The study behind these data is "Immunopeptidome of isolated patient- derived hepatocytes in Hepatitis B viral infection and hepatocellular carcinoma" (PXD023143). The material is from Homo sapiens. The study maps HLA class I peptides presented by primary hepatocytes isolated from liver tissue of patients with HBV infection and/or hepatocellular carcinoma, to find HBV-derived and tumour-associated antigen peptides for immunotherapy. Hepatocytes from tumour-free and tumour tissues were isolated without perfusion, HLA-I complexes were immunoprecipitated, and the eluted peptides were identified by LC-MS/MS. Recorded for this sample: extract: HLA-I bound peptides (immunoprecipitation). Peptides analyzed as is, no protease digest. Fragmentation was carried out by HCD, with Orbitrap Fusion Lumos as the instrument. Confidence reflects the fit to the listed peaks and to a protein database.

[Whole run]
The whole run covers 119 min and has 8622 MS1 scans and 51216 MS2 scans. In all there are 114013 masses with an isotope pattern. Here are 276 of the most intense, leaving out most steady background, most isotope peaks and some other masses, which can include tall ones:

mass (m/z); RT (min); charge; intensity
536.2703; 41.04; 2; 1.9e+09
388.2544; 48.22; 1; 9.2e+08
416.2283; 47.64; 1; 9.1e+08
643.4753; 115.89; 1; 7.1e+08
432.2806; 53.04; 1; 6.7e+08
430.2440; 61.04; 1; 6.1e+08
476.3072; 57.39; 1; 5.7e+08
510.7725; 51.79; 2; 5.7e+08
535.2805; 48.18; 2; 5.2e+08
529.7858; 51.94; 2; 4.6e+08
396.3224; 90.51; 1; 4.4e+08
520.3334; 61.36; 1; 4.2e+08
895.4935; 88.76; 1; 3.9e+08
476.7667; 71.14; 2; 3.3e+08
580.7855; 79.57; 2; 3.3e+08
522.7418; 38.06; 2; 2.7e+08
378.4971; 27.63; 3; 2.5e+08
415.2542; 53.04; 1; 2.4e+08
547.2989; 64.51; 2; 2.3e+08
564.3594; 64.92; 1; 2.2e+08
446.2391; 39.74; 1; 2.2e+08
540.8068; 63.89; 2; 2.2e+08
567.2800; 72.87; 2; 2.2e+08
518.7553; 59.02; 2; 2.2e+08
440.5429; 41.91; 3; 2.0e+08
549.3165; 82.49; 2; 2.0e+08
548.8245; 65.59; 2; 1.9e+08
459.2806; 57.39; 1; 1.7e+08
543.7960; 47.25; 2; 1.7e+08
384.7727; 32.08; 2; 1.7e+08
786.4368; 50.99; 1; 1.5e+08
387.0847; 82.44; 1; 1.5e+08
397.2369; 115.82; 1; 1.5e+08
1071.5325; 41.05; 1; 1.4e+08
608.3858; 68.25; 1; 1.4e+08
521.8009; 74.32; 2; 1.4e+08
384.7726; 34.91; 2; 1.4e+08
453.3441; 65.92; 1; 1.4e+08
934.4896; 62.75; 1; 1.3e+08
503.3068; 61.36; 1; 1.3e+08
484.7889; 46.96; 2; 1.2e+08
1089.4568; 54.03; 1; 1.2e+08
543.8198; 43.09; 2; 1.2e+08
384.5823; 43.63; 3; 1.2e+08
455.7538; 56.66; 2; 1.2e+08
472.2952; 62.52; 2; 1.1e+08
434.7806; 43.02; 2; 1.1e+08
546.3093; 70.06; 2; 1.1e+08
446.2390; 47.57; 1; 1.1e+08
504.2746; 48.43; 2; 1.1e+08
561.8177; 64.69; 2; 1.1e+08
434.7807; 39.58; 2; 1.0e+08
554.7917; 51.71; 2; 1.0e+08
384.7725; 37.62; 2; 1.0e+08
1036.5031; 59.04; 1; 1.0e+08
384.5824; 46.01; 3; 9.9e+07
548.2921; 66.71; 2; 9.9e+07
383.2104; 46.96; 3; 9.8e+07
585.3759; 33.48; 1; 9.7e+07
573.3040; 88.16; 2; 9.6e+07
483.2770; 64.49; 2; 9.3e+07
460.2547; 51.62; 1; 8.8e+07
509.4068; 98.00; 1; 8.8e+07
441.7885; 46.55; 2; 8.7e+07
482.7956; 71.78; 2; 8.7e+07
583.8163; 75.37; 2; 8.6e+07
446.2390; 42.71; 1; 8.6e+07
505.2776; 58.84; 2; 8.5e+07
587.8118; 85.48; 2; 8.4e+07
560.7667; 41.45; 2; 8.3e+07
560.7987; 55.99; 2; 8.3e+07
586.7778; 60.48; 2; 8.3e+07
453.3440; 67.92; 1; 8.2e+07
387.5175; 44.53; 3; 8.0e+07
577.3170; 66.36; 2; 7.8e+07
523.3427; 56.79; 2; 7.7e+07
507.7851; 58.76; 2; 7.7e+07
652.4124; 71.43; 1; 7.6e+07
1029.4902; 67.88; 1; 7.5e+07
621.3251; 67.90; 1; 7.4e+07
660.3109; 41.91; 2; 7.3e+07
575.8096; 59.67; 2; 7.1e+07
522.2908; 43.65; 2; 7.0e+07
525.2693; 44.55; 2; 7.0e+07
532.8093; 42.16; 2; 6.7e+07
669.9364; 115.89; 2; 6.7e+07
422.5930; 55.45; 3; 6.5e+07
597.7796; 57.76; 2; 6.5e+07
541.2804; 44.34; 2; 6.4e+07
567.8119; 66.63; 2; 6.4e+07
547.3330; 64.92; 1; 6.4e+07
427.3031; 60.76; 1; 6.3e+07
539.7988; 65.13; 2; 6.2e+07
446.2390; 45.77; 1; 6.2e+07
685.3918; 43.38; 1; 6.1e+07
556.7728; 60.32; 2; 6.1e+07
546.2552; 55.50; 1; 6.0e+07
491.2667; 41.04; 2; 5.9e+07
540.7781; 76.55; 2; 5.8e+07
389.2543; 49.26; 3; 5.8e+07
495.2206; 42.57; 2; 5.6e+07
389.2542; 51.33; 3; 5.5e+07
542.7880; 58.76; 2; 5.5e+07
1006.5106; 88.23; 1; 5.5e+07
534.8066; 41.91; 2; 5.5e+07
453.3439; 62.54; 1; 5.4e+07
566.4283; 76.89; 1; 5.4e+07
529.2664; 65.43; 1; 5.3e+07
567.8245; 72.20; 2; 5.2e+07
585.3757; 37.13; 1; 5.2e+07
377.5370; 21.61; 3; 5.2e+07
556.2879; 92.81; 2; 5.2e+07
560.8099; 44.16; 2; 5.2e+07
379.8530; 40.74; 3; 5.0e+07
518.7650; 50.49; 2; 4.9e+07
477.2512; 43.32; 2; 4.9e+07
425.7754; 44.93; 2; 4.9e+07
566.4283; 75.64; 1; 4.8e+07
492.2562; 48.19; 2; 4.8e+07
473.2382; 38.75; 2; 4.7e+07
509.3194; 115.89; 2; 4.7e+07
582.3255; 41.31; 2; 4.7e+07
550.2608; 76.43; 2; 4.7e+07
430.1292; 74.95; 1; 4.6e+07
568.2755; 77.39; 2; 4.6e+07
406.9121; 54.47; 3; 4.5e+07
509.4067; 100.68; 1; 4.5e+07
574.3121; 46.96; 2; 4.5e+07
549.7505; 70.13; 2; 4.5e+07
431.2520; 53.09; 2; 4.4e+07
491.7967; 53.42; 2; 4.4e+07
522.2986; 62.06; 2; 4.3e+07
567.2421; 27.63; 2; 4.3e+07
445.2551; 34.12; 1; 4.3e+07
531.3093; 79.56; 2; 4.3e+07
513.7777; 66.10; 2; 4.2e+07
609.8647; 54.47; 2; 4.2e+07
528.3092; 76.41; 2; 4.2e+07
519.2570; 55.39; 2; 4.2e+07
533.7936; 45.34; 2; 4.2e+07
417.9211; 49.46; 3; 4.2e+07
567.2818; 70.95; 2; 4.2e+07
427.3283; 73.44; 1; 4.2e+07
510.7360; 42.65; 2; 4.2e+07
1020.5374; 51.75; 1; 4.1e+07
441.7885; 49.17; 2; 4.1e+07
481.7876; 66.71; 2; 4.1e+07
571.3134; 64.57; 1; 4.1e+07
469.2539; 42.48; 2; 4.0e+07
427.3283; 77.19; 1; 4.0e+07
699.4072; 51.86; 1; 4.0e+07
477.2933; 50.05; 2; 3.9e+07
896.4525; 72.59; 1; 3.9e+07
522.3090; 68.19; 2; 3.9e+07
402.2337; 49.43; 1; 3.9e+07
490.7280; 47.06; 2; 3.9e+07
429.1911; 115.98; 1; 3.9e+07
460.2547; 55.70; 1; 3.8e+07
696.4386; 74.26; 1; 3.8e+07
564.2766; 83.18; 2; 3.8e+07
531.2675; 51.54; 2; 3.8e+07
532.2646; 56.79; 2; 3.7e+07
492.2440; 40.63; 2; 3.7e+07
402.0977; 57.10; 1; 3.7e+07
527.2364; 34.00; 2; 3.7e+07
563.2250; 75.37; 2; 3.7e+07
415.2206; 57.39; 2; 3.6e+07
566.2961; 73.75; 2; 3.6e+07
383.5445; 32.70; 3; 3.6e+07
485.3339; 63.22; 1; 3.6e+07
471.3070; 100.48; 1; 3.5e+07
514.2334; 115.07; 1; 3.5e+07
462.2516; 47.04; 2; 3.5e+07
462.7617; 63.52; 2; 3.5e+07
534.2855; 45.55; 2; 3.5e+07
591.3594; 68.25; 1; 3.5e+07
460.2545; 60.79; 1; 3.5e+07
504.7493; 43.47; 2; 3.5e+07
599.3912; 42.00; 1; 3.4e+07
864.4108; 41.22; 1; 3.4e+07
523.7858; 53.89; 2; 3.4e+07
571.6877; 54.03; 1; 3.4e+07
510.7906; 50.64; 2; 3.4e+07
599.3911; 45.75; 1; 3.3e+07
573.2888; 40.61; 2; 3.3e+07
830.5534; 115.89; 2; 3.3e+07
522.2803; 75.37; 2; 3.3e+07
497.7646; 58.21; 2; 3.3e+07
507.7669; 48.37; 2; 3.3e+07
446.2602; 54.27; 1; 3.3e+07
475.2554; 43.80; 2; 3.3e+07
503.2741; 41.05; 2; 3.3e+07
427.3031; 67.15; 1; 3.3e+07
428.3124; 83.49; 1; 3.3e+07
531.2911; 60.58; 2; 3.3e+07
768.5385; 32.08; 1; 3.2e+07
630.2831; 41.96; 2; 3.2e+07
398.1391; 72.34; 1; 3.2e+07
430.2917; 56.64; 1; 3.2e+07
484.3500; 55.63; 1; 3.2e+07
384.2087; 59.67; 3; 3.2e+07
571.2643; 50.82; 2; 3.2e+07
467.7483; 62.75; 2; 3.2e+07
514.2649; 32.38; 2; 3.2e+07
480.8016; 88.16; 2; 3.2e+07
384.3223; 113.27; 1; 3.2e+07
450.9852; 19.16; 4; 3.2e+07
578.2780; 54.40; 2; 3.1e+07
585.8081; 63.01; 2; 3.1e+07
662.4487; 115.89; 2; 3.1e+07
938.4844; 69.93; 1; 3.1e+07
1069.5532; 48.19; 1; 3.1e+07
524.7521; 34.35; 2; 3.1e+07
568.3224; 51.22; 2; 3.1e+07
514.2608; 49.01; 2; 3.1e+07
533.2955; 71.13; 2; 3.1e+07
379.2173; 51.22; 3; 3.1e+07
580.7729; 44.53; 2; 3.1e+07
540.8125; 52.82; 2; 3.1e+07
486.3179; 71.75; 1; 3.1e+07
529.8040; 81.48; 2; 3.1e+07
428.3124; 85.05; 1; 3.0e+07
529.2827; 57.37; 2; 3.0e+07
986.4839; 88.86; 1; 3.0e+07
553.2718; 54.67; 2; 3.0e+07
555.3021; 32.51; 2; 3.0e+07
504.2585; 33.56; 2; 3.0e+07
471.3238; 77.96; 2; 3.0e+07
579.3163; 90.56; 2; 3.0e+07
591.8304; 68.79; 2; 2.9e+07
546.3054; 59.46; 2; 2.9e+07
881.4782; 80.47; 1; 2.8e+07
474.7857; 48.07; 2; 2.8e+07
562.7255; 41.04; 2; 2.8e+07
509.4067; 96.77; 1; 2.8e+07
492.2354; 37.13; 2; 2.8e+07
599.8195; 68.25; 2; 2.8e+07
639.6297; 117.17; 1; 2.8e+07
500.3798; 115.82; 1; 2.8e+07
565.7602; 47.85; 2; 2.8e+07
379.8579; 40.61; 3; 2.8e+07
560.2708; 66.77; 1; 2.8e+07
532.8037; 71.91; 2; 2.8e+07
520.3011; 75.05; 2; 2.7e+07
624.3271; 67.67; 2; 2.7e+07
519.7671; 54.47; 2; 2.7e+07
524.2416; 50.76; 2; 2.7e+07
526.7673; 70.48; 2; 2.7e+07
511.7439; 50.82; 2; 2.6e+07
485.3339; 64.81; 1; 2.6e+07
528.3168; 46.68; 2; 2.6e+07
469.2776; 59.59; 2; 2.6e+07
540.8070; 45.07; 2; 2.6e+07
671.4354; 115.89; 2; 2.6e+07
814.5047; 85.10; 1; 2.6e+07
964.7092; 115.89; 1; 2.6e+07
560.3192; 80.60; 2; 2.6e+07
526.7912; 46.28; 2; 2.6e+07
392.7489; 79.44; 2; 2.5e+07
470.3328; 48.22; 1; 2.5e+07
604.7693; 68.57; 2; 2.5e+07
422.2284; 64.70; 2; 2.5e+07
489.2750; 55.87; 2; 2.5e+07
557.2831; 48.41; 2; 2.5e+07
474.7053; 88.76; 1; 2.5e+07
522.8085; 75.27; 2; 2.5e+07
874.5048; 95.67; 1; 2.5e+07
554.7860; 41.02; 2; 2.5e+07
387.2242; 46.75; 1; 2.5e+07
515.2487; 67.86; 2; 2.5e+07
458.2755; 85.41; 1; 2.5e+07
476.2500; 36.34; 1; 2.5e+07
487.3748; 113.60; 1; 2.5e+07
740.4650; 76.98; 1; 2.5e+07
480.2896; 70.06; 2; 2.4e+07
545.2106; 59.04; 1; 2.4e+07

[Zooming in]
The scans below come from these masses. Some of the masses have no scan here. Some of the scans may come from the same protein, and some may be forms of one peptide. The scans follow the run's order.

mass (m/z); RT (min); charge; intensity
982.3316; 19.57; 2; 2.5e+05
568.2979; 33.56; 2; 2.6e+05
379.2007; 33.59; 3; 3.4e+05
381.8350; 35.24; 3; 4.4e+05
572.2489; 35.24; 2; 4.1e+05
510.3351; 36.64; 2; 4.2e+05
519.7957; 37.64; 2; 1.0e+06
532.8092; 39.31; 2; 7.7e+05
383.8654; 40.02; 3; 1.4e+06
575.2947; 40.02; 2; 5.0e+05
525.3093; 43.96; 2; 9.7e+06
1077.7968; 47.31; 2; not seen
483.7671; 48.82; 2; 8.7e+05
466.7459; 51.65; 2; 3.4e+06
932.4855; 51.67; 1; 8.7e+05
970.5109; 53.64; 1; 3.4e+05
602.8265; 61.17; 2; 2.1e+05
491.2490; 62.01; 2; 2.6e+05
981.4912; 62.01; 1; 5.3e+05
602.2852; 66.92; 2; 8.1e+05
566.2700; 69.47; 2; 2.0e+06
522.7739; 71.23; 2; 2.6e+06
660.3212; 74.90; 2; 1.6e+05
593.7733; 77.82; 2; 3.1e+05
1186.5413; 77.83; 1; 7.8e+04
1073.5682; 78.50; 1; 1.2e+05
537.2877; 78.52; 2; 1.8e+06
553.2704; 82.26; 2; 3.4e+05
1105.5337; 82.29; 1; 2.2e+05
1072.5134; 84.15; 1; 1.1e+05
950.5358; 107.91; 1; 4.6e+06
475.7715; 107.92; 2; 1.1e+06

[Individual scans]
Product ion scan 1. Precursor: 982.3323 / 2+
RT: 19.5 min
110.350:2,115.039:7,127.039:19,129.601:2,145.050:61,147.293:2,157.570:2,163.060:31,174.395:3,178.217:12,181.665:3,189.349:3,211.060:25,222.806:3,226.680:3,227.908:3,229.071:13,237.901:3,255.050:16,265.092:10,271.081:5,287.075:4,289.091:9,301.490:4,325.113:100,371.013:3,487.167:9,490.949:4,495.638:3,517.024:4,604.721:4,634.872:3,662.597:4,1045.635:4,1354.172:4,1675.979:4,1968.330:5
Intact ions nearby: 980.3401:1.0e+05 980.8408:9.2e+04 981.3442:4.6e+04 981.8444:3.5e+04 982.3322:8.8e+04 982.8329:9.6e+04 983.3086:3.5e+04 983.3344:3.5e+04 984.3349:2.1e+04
Best hit: not identified

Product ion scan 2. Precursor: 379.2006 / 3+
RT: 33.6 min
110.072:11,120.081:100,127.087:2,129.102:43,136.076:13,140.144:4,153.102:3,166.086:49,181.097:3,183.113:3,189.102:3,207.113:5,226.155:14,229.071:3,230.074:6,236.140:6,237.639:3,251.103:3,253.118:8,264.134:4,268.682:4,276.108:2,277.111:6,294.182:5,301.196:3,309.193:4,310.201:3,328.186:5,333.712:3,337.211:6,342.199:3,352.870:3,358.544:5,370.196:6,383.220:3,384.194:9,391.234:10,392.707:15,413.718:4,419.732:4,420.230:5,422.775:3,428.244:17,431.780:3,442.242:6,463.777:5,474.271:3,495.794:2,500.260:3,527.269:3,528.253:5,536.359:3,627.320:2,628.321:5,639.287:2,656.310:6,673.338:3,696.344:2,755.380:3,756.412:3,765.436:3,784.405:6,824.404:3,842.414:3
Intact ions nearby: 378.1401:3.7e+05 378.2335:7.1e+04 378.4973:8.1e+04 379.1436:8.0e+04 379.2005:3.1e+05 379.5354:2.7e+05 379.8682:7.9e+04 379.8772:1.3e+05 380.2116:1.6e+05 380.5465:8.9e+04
Best hit: KQQRNEVSF
Certainty: 95%
From: Selenide, water dikinase 1 (SEPHS1, P49903) (or a close relative)
What each peak is: 120.08: b2-H2O 2+; 166.09: y1; 253.12: y2; 328.19: b5 2+; 384.19: b6-NH3 2+; 392.71: b6 2+; 442.24: b7 2+; 527.27: internal QQRN; 528.25: internal QRNE; 756.41: a6; 784.41: b6

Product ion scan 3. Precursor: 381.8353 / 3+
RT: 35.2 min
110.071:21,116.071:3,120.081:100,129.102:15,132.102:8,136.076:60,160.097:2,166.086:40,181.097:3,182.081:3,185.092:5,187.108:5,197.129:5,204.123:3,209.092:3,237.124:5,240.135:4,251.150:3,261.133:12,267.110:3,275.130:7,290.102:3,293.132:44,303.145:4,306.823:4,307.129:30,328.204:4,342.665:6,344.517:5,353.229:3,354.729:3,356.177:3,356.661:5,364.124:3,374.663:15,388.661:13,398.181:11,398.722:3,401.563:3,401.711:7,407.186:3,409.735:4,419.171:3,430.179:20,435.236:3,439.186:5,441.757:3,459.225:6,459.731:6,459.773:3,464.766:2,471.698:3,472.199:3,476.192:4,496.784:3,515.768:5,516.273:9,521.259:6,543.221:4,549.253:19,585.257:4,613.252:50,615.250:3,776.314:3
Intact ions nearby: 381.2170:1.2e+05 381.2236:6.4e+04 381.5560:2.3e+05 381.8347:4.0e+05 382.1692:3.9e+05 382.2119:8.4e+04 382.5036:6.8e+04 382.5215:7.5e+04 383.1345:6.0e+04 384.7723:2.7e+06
Best hit: M[+15.9949]RDGHYTTF
Certainty: 99%
From: Ubiquitin carboxyl-terminal hydrolase 11 (USP11, P51784)
What each peak is: 110.07: imm(H); 120.08: imm(F); 136.08: imm(Y); 166.09: y1; 307.13: b5 2+; 388.66: b6 2+; 419.17: b3; 430.18: b7-H2O 2+; 439.19: b7 2+; 476.19: b4; 549.25: b5-CH4SO; 585.26: a5; 613.25: b5; 776.31: b6

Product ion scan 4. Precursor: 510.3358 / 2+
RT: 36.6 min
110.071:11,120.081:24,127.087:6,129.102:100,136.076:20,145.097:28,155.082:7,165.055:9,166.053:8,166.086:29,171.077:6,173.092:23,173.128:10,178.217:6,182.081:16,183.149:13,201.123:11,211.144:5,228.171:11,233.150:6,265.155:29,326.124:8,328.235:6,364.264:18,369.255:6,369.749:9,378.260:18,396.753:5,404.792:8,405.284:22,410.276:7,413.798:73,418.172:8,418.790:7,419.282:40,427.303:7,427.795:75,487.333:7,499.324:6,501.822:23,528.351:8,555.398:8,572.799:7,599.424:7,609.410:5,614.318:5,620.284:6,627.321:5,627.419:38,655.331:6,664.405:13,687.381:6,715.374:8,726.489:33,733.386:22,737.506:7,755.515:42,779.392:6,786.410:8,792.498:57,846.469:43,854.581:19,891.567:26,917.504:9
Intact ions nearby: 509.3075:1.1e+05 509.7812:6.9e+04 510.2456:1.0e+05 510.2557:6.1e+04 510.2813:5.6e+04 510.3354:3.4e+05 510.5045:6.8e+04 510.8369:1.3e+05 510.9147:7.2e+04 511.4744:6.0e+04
Best hit: KVKAKSIVF
Certainty: 99%
From: GTP-binding nuclear protein Ran (RAN, P62826)
What each peak is: 120.08: imm(F); 166.09: y1; 173.13: internal SI-CO; 201.12: internal SI; 211.14: b2-NH3; 228.17: b2; 265.16: y2; 328.24: internal KAK; 369.26: b7-H2O 2+; 369.75: b7-NH3 2+; 378.26: b7 2+; 396.75: y7 2+; 410.28: b4-NH3; 418.79: b8-H2O 2+; 419.28: b8-NH3 2+; 427.30: b4; 427.80: b8 2+; 501.82: parent-NH3 2+; 555.40: b5; 664.41: y6; 737.51: b7-H2O; 755.52: b7; 792.50: y7; 854.58: b8; 891.57: y8
Likely co-fragmented peptide: TAIERSQTL (2+), giving 173.09: b2; 233.15: y2; 733.39: y6; 786.41: b7; 846.47: y7; 917.50: y8

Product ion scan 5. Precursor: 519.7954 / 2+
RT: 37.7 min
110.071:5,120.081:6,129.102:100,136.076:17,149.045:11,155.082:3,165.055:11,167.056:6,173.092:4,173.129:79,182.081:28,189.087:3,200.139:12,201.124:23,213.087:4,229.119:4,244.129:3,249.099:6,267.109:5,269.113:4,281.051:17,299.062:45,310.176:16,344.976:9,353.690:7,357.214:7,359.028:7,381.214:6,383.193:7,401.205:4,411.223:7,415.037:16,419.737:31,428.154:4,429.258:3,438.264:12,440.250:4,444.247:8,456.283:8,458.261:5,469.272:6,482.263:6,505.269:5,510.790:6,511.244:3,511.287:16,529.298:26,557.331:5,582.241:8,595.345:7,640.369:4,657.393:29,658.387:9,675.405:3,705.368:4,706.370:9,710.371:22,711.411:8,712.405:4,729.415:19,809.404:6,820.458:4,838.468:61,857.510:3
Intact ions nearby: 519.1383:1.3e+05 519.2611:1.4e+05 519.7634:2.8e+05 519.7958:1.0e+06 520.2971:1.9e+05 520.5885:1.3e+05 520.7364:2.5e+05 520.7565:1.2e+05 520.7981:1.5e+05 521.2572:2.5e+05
Best hit: TVKDLTAKY
Certainty: 99%
From: Cystic fibrosis transmembrane conductance regulator (CFTR, P13569)
What each peak is: 136.08: imm(Y); 155.08: internal TA-H2O; 173.09: internal TA; 173.13: a2; 182.08: y1; 200.14: internal AK; 201.12: b2; 229.12: internal DL; 244.13: internal KD; 310.18: y2; 357.21: internal KDL; 381.21: y3; 401.21: internal DLTA; 411.22: y7-NH3 2+; 419.74: y7 2+; 429.26: b8 2+; 444.25: b4; 456.28: internal VKDL; 458.26: internal KDLT; 469.27: y8 2+; 482.26: y4; 510.79: parent-H2O 2+; 511.29: parent-NH3 2+; 557.33: b5; 595.35: y5; 640.37: b6-H2O; 710.37: y6; 711.41: b7-H2O; 729.42: b7; 820.46: y7-H2O; 838.47: y7; 857.51: b8

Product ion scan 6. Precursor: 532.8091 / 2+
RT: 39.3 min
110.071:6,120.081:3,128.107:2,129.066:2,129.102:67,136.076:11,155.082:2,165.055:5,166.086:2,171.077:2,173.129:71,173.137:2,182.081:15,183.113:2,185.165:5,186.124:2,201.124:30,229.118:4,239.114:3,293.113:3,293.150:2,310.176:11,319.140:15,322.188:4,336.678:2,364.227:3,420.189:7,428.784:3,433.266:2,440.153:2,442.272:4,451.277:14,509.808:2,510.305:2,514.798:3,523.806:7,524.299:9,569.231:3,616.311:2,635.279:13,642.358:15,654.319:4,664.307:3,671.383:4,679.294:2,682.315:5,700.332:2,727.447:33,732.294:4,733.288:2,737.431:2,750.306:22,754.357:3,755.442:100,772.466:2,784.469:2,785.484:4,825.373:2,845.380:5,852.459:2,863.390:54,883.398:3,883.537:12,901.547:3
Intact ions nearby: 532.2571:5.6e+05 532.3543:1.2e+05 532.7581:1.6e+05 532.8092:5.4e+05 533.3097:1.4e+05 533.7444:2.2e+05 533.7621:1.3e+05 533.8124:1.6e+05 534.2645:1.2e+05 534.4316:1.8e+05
Best hit: VLRESGLKY
Certainty: 99%
From: Flavin reductase (NADPH) (BLVRB, P30043)
What each peak is: 136.08: imm(Y); 182.08: y1; 185.17: a2; 293.15: y2-NH3; 310.18: y2; 433.27: b8-H2O 2+; 442.27: b8 2+; 523.81: parent-H2O 2+; 524.30: parent-NH3 2+; 642.36: b6; 727.45: a7; 737.43: b7-H2O; 755.44: b7; 852.46: y7; 883.54: b8
Likely co-fragmented peptide: TVIDSQTHY (2+), giving 201.12: b2; 319.14: y2; 420.19: y3; 635.28: y5; 750.31: y6; 863.39: y7

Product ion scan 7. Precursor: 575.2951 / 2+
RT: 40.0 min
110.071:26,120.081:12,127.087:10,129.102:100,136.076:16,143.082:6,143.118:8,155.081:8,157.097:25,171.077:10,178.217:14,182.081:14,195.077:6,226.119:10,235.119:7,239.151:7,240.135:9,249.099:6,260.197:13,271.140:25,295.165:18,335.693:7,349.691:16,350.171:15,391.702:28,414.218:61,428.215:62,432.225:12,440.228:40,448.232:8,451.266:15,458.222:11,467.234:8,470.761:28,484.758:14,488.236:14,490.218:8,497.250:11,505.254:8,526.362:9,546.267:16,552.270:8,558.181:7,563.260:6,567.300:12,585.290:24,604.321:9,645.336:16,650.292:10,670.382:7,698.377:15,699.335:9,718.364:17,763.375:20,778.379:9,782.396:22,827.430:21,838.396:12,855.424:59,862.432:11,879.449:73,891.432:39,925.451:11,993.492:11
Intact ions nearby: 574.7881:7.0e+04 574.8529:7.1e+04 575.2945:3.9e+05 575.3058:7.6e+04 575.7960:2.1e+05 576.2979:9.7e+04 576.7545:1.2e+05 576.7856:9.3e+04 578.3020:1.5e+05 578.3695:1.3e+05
Best hit: GVNPHVNHLY
Certainty: 99%
From: Plastin-3 (PLS3, P13797)
What each peak is: 110.07: imm(H); 129.10: a2; 136.08: imm(Y); 157.10: b2; 182.08: y1; 235.12: internal PH; 271.14: b3; 295.17: y2; 391.70: y6 2+; 428.22: b8 2+; 432.23: y3; 440.23: y7 2+; 448.23: internal VNPH; 484.76: b9 2+; 488.24: internal HVNH; 497.25: y8 2+; 505.25: b5; 546.27: y4; 585.29: internal PHVNH; 604.32: b6; 645.34: y5; 698.38: internal PHVNHL; 718.36: b7; 782.40: y6; 827.43: a8; 838.40: b8-NH3; 855.42: b8; 879.45: y7; 993.49: y8

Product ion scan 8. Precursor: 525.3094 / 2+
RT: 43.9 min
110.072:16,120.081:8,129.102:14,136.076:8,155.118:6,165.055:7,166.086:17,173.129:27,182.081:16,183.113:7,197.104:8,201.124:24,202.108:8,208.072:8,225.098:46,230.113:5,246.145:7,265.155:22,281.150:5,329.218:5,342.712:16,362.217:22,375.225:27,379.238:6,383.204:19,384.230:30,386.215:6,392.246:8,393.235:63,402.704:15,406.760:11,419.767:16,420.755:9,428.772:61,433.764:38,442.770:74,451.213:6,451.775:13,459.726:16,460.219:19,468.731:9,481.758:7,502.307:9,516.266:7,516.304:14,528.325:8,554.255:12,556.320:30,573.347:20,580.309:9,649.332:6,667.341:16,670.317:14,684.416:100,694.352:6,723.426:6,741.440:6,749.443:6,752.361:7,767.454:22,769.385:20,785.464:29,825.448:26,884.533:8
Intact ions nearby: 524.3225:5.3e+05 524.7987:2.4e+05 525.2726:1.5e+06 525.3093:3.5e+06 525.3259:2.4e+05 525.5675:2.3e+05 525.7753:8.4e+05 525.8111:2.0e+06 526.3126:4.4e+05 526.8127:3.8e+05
Best hit: TQRGLKTVF
Certainty: 99%
From: Ras-related C3 botulinum toxin substrate 1 (RAC1, P63000) (or a close relative)
What each peak is: 120.08: imm(F); 166.09: y1; 173.13: internal TV-CO; 183.11: internal TV-H2O; 201.12: internal TV; 230.11: b2; 265.16: y2; 329.22: internal KTV; 342.71: b6 2+; 384.23: b7-H2O 2+; 386.22: b3; 393.24: b7 2+; 433.76: b8-H2O 2+; 442.77: b8 2+; 516.30: parent-H2O 2+; 528.33: a5; 556.32: b5; 684.42: b6; 767.45: b7-H2O; 785.46: b7; 884.53: b8
Likely co-fragmented peptide: SHSELIHNL (2+), giving 225.10: b2; 246.15: y2; 383.20: y3; 554.26: b5; 667.34: b6; 825.45: y7

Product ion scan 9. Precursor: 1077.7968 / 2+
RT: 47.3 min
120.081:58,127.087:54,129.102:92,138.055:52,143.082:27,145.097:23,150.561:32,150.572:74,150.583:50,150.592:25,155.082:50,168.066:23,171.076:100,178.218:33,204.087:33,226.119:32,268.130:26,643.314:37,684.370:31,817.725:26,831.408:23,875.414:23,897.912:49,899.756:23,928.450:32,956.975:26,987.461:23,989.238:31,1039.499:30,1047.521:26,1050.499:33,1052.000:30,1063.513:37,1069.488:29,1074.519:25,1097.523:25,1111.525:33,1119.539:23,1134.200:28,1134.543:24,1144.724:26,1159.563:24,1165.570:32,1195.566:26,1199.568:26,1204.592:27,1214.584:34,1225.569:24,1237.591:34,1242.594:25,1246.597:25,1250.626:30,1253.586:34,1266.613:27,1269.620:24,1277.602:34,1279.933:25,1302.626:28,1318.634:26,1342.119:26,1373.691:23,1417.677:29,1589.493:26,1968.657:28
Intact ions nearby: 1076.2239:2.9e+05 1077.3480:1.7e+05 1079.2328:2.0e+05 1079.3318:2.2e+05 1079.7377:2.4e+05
Best hit: none found

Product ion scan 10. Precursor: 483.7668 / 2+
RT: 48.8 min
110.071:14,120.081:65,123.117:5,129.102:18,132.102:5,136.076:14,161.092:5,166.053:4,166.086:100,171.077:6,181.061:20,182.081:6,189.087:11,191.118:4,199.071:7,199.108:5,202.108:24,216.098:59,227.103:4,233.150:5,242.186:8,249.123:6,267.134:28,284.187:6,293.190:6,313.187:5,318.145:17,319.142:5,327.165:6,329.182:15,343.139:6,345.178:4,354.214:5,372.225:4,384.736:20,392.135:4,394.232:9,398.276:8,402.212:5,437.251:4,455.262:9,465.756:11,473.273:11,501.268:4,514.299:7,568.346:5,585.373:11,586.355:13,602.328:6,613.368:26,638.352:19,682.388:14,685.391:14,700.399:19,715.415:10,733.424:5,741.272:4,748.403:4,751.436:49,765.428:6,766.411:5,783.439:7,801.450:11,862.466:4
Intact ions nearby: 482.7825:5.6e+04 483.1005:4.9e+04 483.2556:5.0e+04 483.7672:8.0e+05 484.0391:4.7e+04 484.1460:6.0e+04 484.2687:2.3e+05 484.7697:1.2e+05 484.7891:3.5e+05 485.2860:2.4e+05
Best hit: SQLKGVSTF
Certainty: 99%
From: DNA mismatch repair protein Msh2 (MSH2, P43246)
What each peak is: 120.08: imm(F); 161.09: internal ST-CO; 166.09: y1; 171.08: internal ST-H2O; 189.09: internal ST; 199.07: b2-NH3; 216.10: b2; 242.19: internal LK; 249.12: y2-H2O; 267.13: y2; 329.18: b3; 345.18: internal GVST; 372.23: internal KGVS; 398.28: internal LKGV; 514.30: b5; 585.37: a6; 613.37: b6; 638.35: y6; 682.39: b7-H2O; 700.40: b7; 733.42: y7-H2O; 751.44: y7; 783.44: b8-H2O; 801.45: b8; 862.47: y8-NH3

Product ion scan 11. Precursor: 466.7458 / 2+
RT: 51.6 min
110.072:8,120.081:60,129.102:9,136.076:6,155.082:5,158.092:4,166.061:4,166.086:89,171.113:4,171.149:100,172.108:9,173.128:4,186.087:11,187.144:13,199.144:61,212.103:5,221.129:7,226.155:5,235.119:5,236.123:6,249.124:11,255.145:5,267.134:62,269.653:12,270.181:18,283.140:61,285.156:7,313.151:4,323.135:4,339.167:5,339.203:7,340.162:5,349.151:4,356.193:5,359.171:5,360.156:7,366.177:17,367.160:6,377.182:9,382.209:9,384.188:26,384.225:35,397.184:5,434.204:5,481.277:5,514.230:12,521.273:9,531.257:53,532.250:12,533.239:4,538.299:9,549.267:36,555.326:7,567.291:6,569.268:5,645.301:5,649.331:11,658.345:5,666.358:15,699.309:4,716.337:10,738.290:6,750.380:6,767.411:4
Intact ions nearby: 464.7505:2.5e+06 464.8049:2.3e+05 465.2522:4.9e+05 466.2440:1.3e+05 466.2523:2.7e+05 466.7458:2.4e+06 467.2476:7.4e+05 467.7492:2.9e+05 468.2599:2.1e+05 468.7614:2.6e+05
Best hit: VVANPGQTF
Certainty: 99%
From: Hyaluronidase-1 (HYAL1, Q12794)
What each peak is: 120.08: imm(F); 155.08: internal PG; 158.09: internal AN-CO; 166.09: y1; 171.11: internal VA; 171.15: a2; 186.09: internal AN; 199.14: b2; 212.10: internal NP; 249.12: y2-H2O; 267.13: y2; 270.18: b3; 283.14: internal ANP; 285.16: internal VAN; 340.16: internal ANPG; 377.18: y3-H2O; 382.21: internal VANP; 384.19: internal PGQT; 384.23: b4; 397.18: internal NPGQ; 434.20: y4-H2O; 481.28: b5; 521.27: b6-NH3; 531.26: y5-H2O; 538.30: b6; 549.27: y5; 645.30: y6-H2O; 649.33: b7-NH3; 666.36: b7; 716.34: y7-H2O; 750.38: b8-NH3; 767.41: b8

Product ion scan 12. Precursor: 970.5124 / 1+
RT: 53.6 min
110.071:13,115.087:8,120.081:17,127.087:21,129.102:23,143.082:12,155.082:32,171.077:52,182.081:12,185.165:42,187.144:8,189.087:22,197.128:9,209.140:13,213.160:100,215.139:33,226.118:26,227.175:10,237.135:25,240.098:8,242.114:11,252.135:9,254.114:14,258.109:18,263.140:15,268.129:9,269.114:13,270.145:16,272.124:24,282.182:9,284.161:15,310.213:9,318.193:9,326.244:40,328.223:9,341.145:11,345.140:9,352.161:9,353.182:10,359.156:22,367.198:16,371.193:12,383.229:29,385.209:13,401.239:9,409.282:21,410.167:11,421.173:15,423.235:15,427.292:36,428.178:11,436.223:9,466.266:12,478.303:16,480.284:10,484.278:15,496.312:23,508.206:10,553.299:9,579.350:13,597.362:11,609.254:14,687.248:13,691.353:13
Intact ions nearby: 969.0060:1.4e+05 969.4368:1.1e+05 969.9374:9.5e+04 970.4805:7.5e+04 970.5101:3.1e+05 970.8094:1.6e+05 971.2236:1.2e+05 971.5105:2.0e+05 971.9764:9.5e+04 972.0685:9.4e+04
Best hit: VIITSTSSY
Certainty: 99%
From: Cystic fibrosis transmembrane conductance regulator (CFTR, P13569)
What each peak is: 182.08: y1; 185.17: a2; 213.16: b2; 269.11: y2; 310.21: internal IIT-H2O; 326.24: b3; 328.22: internal IIT; 409.28: b4-H2O; 427.29: b4; 496.31: b5-H2O; 597.36: b6-H2O

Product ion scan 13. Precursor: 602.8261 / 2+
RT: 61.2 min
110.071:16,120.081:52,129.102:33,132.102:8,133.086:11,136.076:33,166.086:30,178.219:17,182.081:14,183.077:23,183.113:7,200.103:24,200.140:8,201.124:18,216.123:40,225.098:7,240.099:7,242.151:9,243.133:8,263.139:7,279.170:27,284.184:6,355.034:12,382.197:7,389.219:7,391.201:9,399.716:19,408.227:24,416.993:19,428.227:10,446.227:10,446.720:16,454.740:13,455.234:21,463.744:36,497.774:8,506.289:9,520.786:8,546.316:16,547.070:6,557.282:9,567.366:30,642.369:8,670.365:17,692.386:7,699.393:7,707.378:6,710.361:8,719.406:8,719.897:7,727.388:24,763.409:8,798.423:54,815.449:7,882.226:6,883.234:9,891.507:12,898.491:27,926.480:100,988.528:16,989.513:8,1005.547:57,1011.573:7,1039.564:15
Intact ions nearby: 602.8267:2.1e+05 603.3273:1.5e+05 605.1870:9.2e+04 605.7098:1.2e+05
Best hit: AQNSRIQQLF
Certainty: 99%
From: Angiopoietin-related protein 4 (ANGPTL4, Q9BY76)
What each peak is: 120.08: imm(F); 166.09: y1; 183.08: b2-NH3; 200.10: b2; 242.15: internal IQ; 279.17: y2; 389.22: y3-H2O; 391.20: b7-NH3 2+; 399.72: b7 2+; 454.74: b8-H2O 2+; 455.23: b8-NH3 2+; 463.74: b8 2+; 557.28: b5; 642.37: a6; 670.37: b6; 798.42: b7; 891.51: y7; 898.49: a8; 926.48: b8; 988.53: y8-NH3; 1005.55: y8; 1011.57: a9; 1039.56: b9

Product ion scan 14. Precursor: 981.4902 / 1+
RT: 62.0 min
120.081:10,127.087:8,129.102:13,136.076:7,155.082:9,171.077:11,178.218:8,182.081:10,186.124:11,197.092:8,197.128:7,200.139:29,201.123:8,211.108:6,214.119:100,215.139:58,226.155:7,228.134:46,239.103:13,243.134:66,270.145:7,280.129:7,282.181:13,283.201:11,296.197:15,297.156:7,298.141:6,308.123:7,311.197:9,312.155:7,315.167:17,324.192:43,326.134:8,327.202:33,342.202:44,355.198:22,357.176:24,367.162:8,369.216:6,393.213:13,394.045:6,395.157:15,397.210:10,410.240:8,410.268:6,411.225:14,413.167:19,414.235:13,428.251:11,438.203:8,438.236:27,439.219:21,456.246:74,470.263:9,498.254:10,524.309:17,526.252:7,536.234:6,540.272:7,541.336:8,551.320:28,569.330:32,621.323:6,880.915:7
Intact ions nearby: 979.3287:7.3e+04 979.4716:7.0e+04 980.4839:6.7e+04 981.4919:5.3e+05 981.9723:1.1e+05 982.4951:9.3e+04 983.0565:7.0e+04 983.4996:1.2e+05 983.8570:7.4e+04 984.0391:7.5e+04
Best hit: EIVNISSGY
Certainty: 99%
From: DNA mismatch repair protein Msh2 (MSH2, P43246)
What each peak is: 136.08: imm(Y); 182.08: y1; 215.14: a2; 239.10: y2; 243.13: b2; 297.16: internal NIS-H2O; 308.12: y3-H2O; 315.17: internal NIS; 326.13: y3; 327.20: internal IVN; 342.20: b3; 395.16: y4-H2O; 413.17: y4; 414.24: internal VNIS; 428.25: a4; 438.24: b4-H2O; 439.22: b4-NH3; 456.25: b4; 526.25: y5; 541.34: a5; 551.32: b5-H2O; 569.33: b5

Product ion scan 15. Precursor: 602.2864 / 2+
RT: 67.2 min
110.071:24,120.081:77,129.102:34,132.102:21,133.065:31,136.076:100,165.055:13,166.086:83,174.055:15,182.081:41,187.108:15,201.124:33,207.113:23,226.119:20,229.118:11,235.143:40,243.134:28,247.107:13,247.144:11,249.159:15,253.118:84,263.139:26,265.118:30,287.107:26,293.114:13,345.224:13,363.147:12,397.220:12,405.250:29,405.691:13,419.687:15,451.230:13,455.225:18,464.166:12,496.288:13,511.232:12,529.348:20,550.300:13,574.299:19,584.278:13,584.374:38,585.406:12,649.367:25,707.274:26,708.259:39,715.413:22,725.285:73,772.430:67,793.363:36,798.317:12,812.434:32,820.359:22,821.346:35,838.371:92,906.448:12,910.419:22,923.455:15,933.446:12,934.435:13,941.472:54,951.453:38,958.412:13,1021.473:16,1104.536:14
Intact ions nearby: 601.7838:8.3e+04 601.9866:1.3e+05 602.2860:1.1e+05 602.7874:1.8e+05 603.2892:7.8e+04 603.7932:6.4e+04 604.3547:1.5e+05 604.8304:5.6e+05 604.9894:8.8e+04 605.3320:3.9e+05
Best hit: QHDSQELLSF
Certainty: 90%
From: Ubiquitin carboxyl-terminal hydrolase 11 (USP11, P51784)
What each peak is: 110.07: imm(H); 120.08: imm(F); 166.09: y1; 253.12: y2; 363.15: b6 2+; 419.69: b7 2+; 511.23: b9-NH3 2+; 707.27: b6-H2O; 708.26: b6-NH3; 725.29: b6; 820.36: b7-H2O; 821.35: b7-NH3; 838.37: b7; 923.46: a8; 933.45: b8-H2O; 934.44: b8-NH3; 951.45: b8
Likely co-fragmented peptide: VYEYVVERF (2+), giving 263.14: b2; 451.23: y3; 550.30: y4; 649.37: y5; 812.43: y6; 941.47: y7; 1104.54: y8

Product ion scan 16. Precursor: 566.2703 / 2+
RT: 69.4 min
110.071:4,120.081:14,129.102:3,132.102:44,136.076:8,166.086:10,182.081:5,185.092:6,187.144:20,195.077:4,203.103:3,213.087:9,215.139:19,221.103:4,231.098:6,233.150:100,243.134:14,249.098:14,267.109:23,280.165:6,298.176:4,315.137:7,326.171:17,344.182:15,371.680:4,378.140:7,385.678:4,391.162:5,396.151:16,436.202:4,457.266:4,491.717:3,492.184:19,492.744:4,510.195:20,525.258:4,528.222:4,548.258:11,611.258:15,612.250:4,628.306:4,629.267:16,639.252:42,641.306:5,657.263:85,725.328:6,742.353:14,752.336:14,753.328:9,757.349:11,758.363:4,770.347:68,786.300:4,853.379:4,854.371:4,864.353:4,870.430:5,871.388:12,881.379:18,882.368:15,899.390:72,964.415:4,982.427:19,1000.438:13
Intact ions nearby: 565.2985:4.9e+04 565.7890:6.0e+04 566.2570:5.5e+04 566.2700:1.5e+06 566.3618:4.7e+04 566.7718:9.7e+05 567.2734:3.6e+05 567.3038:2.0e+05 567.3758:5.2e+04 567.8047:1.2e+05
Best hit: EHENFLETI
Certainty: 99%
From: DNA excision repair protein ERCC-5 (ERCC5, P28715)
What each peak is: 110.07: imm(H); 120.08: imm(F); 132.10: y1; 203.10: internal ET-CO; 213.09: internal ET-H2O; 215.14: y2-H2O; 231.10: internal ET; 233.15: y2; 243.13: internal LE; 249.10: b2-H2O; 267.11: b2; 344.18: y3-H2O; 378.14: b3-H2O; 385.68: b6 2+; 391.16: internal ENF; 396.15: b3; 457.27: y4-H2O; 491.72: b8-H2O 2+; 492.18: b4-H2O; 492.74: y8-H2O 2+; 510.20: b4; 528.22: internal HENF; 629.27: a5; 639.25: b5-H2O; 657.26: b5; 742.35: a6; 752.34: b6-H2O; 753.33: b6-NH3; 770.35: b6; 881.38: b7-H2O; 882.37: b7-NH3; 899.39: b7; 982.43: b8-H2O; 1000.44: b8

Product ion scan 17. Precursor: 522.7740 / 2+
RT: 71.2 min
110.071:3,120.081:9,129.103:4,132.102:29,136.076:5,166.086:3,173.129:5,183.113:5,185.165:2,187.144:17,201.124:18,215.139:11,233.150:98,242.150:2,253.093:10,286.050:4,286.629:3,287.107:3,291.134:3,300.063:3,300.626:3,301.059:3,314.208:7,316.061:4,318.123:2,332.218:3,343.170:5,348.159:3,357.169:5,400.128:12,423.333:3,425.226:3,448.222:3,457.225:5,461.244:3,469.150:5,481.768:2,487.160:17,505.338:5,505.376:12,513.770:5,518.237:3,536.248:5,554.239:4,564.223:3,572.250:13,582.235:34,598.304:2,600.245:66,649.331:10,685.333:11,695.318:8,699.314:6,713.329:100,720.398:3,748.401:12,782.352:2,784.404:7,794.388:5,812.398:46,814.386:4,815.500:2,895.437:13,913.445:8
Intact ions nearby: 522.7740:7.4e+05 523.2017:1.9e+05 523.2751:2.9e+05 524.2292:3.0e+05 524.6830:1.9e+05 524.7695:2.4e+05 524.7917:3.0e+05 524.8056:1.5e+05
Best hit: DHM[+15.9949]SLIVTI
Certainty: 99%
From: Dystonin (DST, Q03001)
What each peak is: 110.07: imm(H); 132.10: y1; 173.13: internal SL-CO; 183.11: internal SL-H2O; 201.12: internal SL; 215.14: y2-H2O; 233.15: y2; 253.09: b2; 300.63: b5 2+; 314.21: y3-H2O; 332.22: y3; 348.16: b6-H2O 2+; 357.17: b6 2+; 400.13: b3; 448.22: b8-H2O 2+; 457.23: b8 2+; 461.24: internal M[+15.9949]SLI; 469.15: b4-H2O; 487.16: b4; 513.77: parent-H2O 2+; 536.25: b5-CH4SO; 572.25: a5; 582.24: b5-H2O; 600.25: b5; 649.33: b6-CH4SO; 685.33: a6; 695.32: b6-H2O; 713.33: b6; 748.40: b7-CH4SO; 784.40: a7; 794.39: b7-H2O; 812.40: b7; 895.44: b8-H2O; 913.45: b8

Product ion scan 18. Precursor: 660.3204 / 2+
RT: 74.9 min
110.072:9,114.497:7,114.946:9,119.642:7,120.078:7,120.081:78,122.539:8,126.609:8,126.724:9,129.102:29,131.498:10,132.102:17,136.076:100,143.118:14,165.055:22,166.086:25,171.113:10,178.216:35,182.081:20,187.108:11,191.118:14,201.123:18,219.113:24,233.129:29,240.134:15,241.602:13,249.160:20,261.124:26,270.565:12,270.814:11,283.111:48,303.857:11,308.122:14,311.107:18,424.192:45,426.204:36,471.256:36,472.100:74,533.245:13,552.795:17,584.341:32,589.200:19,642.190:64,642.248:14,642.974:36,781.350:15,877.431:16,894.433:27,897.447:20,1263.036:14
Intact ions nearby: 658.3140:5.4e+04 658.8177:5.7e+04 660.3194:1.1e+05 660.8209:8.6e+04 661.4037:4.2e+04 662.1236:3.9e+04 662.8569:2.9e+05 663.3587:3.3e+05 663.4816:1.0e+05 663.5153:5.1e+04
Best hit: M[+15.9949]YINDKLPYF
Certainty: 95%
From: Ubiquitin carboxyl-terminal hydrolase 28 (USP28, Q96RU2)
What each peak is: 120.08: imm(F); 136.08: imm(Y); 166.09: y1; 283.11: a2; 311.11: b2; 424.19: b3; 426.20: y3; 471.26: internal INDK; 781.35: b6; 894.43: b7

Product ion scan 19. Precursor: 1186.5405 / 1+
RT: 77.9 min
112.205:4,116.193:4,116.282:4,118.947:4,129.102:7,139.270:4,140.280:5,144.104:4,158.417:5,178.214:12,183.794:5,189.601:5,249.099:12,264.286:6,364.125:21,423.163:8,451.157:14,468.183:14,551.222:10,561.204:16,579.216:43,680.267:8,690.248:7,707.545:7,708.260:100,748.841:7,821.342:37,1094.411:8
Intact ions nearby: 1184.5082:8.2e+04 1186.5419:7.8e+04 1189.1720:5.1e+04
Best hit: [-17.0265]-QHDSQELLSF
Certainty: 99%
From: Ubiquitin carboxyl-terminal hydrolase 11 (USP11, P51784)
What each peak is: 249.10: b2; 364.13: b3; 423.16: a4; 451.16: b4; 468.18: internal HDSQ; 551.22: a5; 561.20: b5-H2O; 579.22: b5; 680.27: a6; 690.25: b6-H2O; 708.26: b6; 821.34: b7

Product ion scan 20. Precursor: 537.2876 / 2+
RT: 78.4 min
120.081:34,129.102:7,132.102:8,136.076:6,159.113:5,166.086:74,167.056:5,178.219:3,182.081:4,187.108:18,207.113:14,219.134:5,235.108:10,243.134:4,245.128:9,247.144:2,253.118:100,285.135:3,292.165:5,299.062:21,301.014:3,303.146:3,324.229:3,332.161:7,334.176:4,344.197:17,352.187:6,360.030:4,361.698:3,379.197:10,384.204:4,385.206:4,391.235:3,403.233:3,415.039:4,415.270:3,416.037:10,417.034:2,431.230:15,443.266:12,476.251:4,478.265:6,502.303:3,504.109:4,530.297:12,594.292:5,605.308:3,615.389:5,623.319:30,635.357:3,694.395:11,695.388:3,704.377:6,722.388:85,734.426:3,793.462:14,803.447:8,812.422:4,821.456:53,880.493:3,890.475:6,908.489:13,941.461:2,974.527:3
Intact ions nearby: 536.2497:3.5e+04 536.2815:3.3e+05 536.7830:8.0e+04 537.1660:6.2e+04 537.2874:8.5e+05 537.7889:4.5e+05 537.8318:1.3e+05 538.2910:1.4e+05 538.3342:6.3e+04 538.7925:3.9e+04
Best hit: KYSPFVVSF
Certainty: 99%
From: Inositol-trisphosphate 3-kinase C (ITPKC, Q96DU7)
What each peak is: 120.08: imm(F); 136.08: imm(Y); 159.11: internal VS-CO; 166.09: y1; 187.11: internal VS; 235.11: y2-H2O; 245.13: internal PF; 247.14: internal FV; 253.12: y2; 292.17: b2; 332.16: internal SPF; 334.18: y3-H2O; 344.20: internal PFV; 352.19: y3; 361.70: b6 2+; 379.20: b3; 431.23: internal SPFV; 443.27: internal PFVV; 476.25: b4; 530.30: internal PFVVS; 605.31: b5-H2O; 623.32: b5; 694.40: a6; 704.38: b6-H2O; 722.39: b6; 793.46: a7; 803.45: b7-H2O; 821.46: b7; 880.49: a8; 890.48: b8-H2O; 908.49: b8

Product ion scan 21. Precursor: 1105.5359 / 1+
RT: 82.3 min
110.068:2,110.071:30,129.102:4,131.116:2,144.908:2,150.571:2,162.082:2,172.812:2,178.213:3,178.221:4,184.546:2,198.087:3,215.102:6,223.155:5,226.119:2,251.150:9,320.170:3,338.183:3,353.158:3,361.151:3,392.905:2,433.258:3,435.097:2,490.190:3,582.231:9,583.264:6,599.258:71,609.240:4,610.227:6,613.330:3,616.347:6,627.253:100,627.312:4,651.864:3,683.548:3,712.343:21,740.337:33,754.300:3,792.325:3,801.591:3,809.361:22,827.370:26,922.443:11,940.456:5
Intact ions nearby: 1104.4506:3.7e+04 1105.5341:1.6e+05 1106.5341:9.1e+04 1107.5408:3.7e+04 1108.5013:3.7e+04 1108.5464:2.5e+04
Best hit: [-17.0265]-QYSQHISLF
Certainty: 99%
From: Nostrin (NOSTRIN, Q8IVI9)
What each peak is: 110.07: imm(H); 223.16: internal HI-CO; 251.15: internal HI; 320.17: internal HIS-H2O; 338.18: internal HIS; 353.16: internal SQH; 490.19: b4; 599.26: a5; 609.24: b5-H2O; 610.23: b5-NH3; 616.35: y5; 627.25: b5; 712.34: a6; 740.34: b6; 809.36: b7-H2O; 827.37: b7; 922.44: b8-H2O; 940.46: b8

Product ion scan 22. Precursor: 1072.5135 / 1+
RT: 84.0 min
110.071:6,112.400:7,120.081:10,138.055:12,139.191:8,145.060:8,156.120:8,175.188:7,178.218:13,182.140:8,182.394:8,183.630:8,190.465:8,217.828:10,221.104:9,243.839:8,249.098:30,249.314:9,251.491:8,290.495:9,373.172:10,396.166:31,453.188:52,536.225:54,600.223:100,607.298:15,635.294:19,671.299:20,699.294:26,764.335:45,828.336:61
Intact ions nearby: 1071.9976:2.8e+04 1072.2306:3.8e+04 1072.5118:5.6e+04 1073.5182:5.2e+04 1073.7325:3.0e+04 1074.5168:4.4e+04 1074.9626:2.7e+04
Best hit: [-17.0265]-QHFGM[+15.9949]VELL
Certainty: 99%
From: Dystonin (DST, Q03001)
What each peak is: 110.07: imm(H); 120.08: imm(F); 221.10: a2; 249.10: b2; 396.17: b3; 453.19: b4; 536.23: b5-CH4SO; 600.22: b5; 635.29: b6-CH4SO; 671.30: a6; 699.29: b6; 764.34: b7-CH4SO; 828.34: b7

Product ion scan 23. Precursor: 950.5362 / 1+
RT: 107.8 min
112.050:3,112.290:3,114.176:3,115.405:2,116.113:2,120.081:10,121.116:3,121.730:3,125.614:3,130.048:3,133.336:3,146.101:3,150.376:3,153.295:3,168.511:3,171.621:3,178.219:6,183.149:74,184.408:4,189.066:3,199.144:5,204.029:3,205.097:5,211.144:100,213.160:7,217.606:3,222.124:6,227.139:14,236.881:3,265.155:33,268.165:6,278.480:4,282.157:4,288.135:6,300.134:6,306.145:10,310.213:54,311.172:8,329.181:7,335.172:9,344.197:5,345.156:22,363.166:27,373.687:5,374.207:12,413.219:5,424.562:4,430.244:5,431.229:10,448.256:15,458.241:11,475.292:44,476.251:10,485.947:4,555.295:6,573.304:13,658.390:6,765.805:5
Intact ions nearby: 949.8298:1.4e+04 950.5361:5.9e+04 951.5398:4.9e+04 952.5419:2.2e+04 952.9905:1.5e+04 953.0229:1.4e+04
Best hit: SAFGLPIVF
Certainty: 98%
From: Leptin receptor overlapping transcript-like 1 (LEPROTL1, O95214)
What each peak is: 120.08: imm(F); 265.16: y2; 268.17: internal GLP; 306.15: b3; 310.21: internal PIV; 335.17: a4; 345.16: b4-H2O; 363.17: b4; 448.26: a5; 458.24: b5-H2O; 475.29: y4; 476.25: b5; 555.30: b6-H2O; 573.30: b6

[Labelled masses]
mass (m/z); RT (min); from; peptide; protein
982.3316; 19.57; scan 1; unlabelled; -
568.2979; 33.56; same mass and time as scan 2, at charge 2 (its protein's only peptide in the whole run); KQQRNEVSF; SEPHS1 (or a close relative) (rests on one peptide)
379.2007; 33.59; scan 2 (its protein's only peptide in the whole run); KQQRNEVSF; SEPHS1 (or a close relative) (rests on one peptide)
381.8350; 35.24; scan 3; M[+15.9949]RDGHYTTF; USP11
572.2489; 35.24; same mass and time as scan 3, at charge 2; M[+15.9949]RDGHYTTF; USP11
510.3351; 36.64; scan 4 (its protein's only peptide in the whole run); KVKAKSIVF; RAN (rests on one peptide)
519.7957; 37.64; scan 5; TVKDLTAKY; CFTR
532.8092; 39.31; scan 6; VLRESGLKY; BLVRB
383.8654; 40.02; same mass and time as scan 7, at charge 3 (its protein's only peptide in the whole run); GVNPHVNHLY; PLS3 (rests on one peptide)
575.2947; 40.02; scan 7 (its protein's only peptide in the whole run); GVNPHVNHLY; PLS3 (rests on one peptide)
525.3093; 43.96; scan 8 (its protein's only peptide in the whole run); TQRGLKTVF; RAC1 (or a close relative) (rests on one peptide)
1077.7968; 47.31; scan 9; unlabelled; -
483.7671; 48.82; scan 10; SQLKGVSTF; MSH2
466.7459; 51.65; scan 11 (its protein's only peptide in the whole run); VVANPGQTF; HYAL1 (rests on one peptide)
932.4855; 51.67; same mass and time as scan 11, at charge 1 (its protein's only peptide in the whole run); VVANPGQTF; HYAL1 (rests on one peptide)
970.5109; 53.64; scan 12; VIITSTSSY; CFTR
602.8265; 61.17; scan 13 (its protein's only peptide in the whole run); AQNSRIQQLF; ANGPTL4 (rests on one peptide)
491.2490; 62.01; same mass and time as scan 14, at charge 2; EIVNISSGY; MSH2
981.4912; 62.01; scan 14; EIVNISSGY; MSH2
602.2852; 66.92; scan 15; QHDSQELLSF; USP11
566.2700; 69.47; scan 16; EHENFLETI; ERCC5
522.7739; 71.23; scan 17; DHM[+15.9949]SLIVTI; DST
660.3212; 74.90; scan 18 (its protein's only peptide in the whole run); M[+15.9949]YINDKLPYF; USP28 (rests on one peptide)
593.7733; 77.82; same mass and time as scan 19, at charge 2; [-17.0265]-QHDSQELLSF; USP11
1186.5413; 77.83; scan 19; [-17.0265]-QHDSQELLSF; USP11
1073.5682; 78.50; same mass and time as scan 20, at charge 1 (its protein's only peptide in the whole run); KYSPFVVSF; ITPKC (rests on one peptide)
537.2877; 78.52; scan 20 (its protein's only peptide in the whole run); KYSPFVVSF; ITPKC (rests on one peptide)
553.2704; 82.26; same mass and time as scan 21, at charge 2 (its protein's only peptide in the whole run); [-17.0265]-QYSQHISLF; NOSTRIN (rests on one peptide)
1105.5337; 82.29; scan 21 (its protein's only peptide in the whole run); [-17.0265]-QYSQHISLF; NOSTRIN (rests on one peptide)
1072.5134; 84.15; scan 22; [-17.0265]-QHFGM[+15.9949]VELL; DST
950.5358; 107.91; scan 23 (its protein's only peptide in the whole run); SAFGLPIVF; LEPROTL1 (rests on one peptide)
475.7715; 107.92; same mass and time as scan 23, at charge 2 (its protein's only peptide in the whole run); SAFGLPIVF; LEPROTL1 (rests on one peptide)

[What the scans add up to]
- Scans 3, 15 and 19: 2 peptides of Ubiquitin carboxyl-terminal hydrolase 11 (USP11, P51784). These scans cover residues 398-407 and 884-892 of its 963 residues.
- Scans 5 and 12: 2 peptides of Cystic fibrosis transmembrane conductance regulator (CFTR, P13569). These scans cover residues 905-913 and 1211-1219 of its 1480 residues.
- Scans 10 and 14: 2 peptides of DNA mismatch repair protein Msh2 (MSH2, P43246). These scans cover residues 580-588 and 717-725 of its 934 residues.
- Scans 17 and 22: 2 peptides of Dystonin (DST, Q03001). These scans cover residues 5006-5014 and 6166-6174 of its 7570 residues.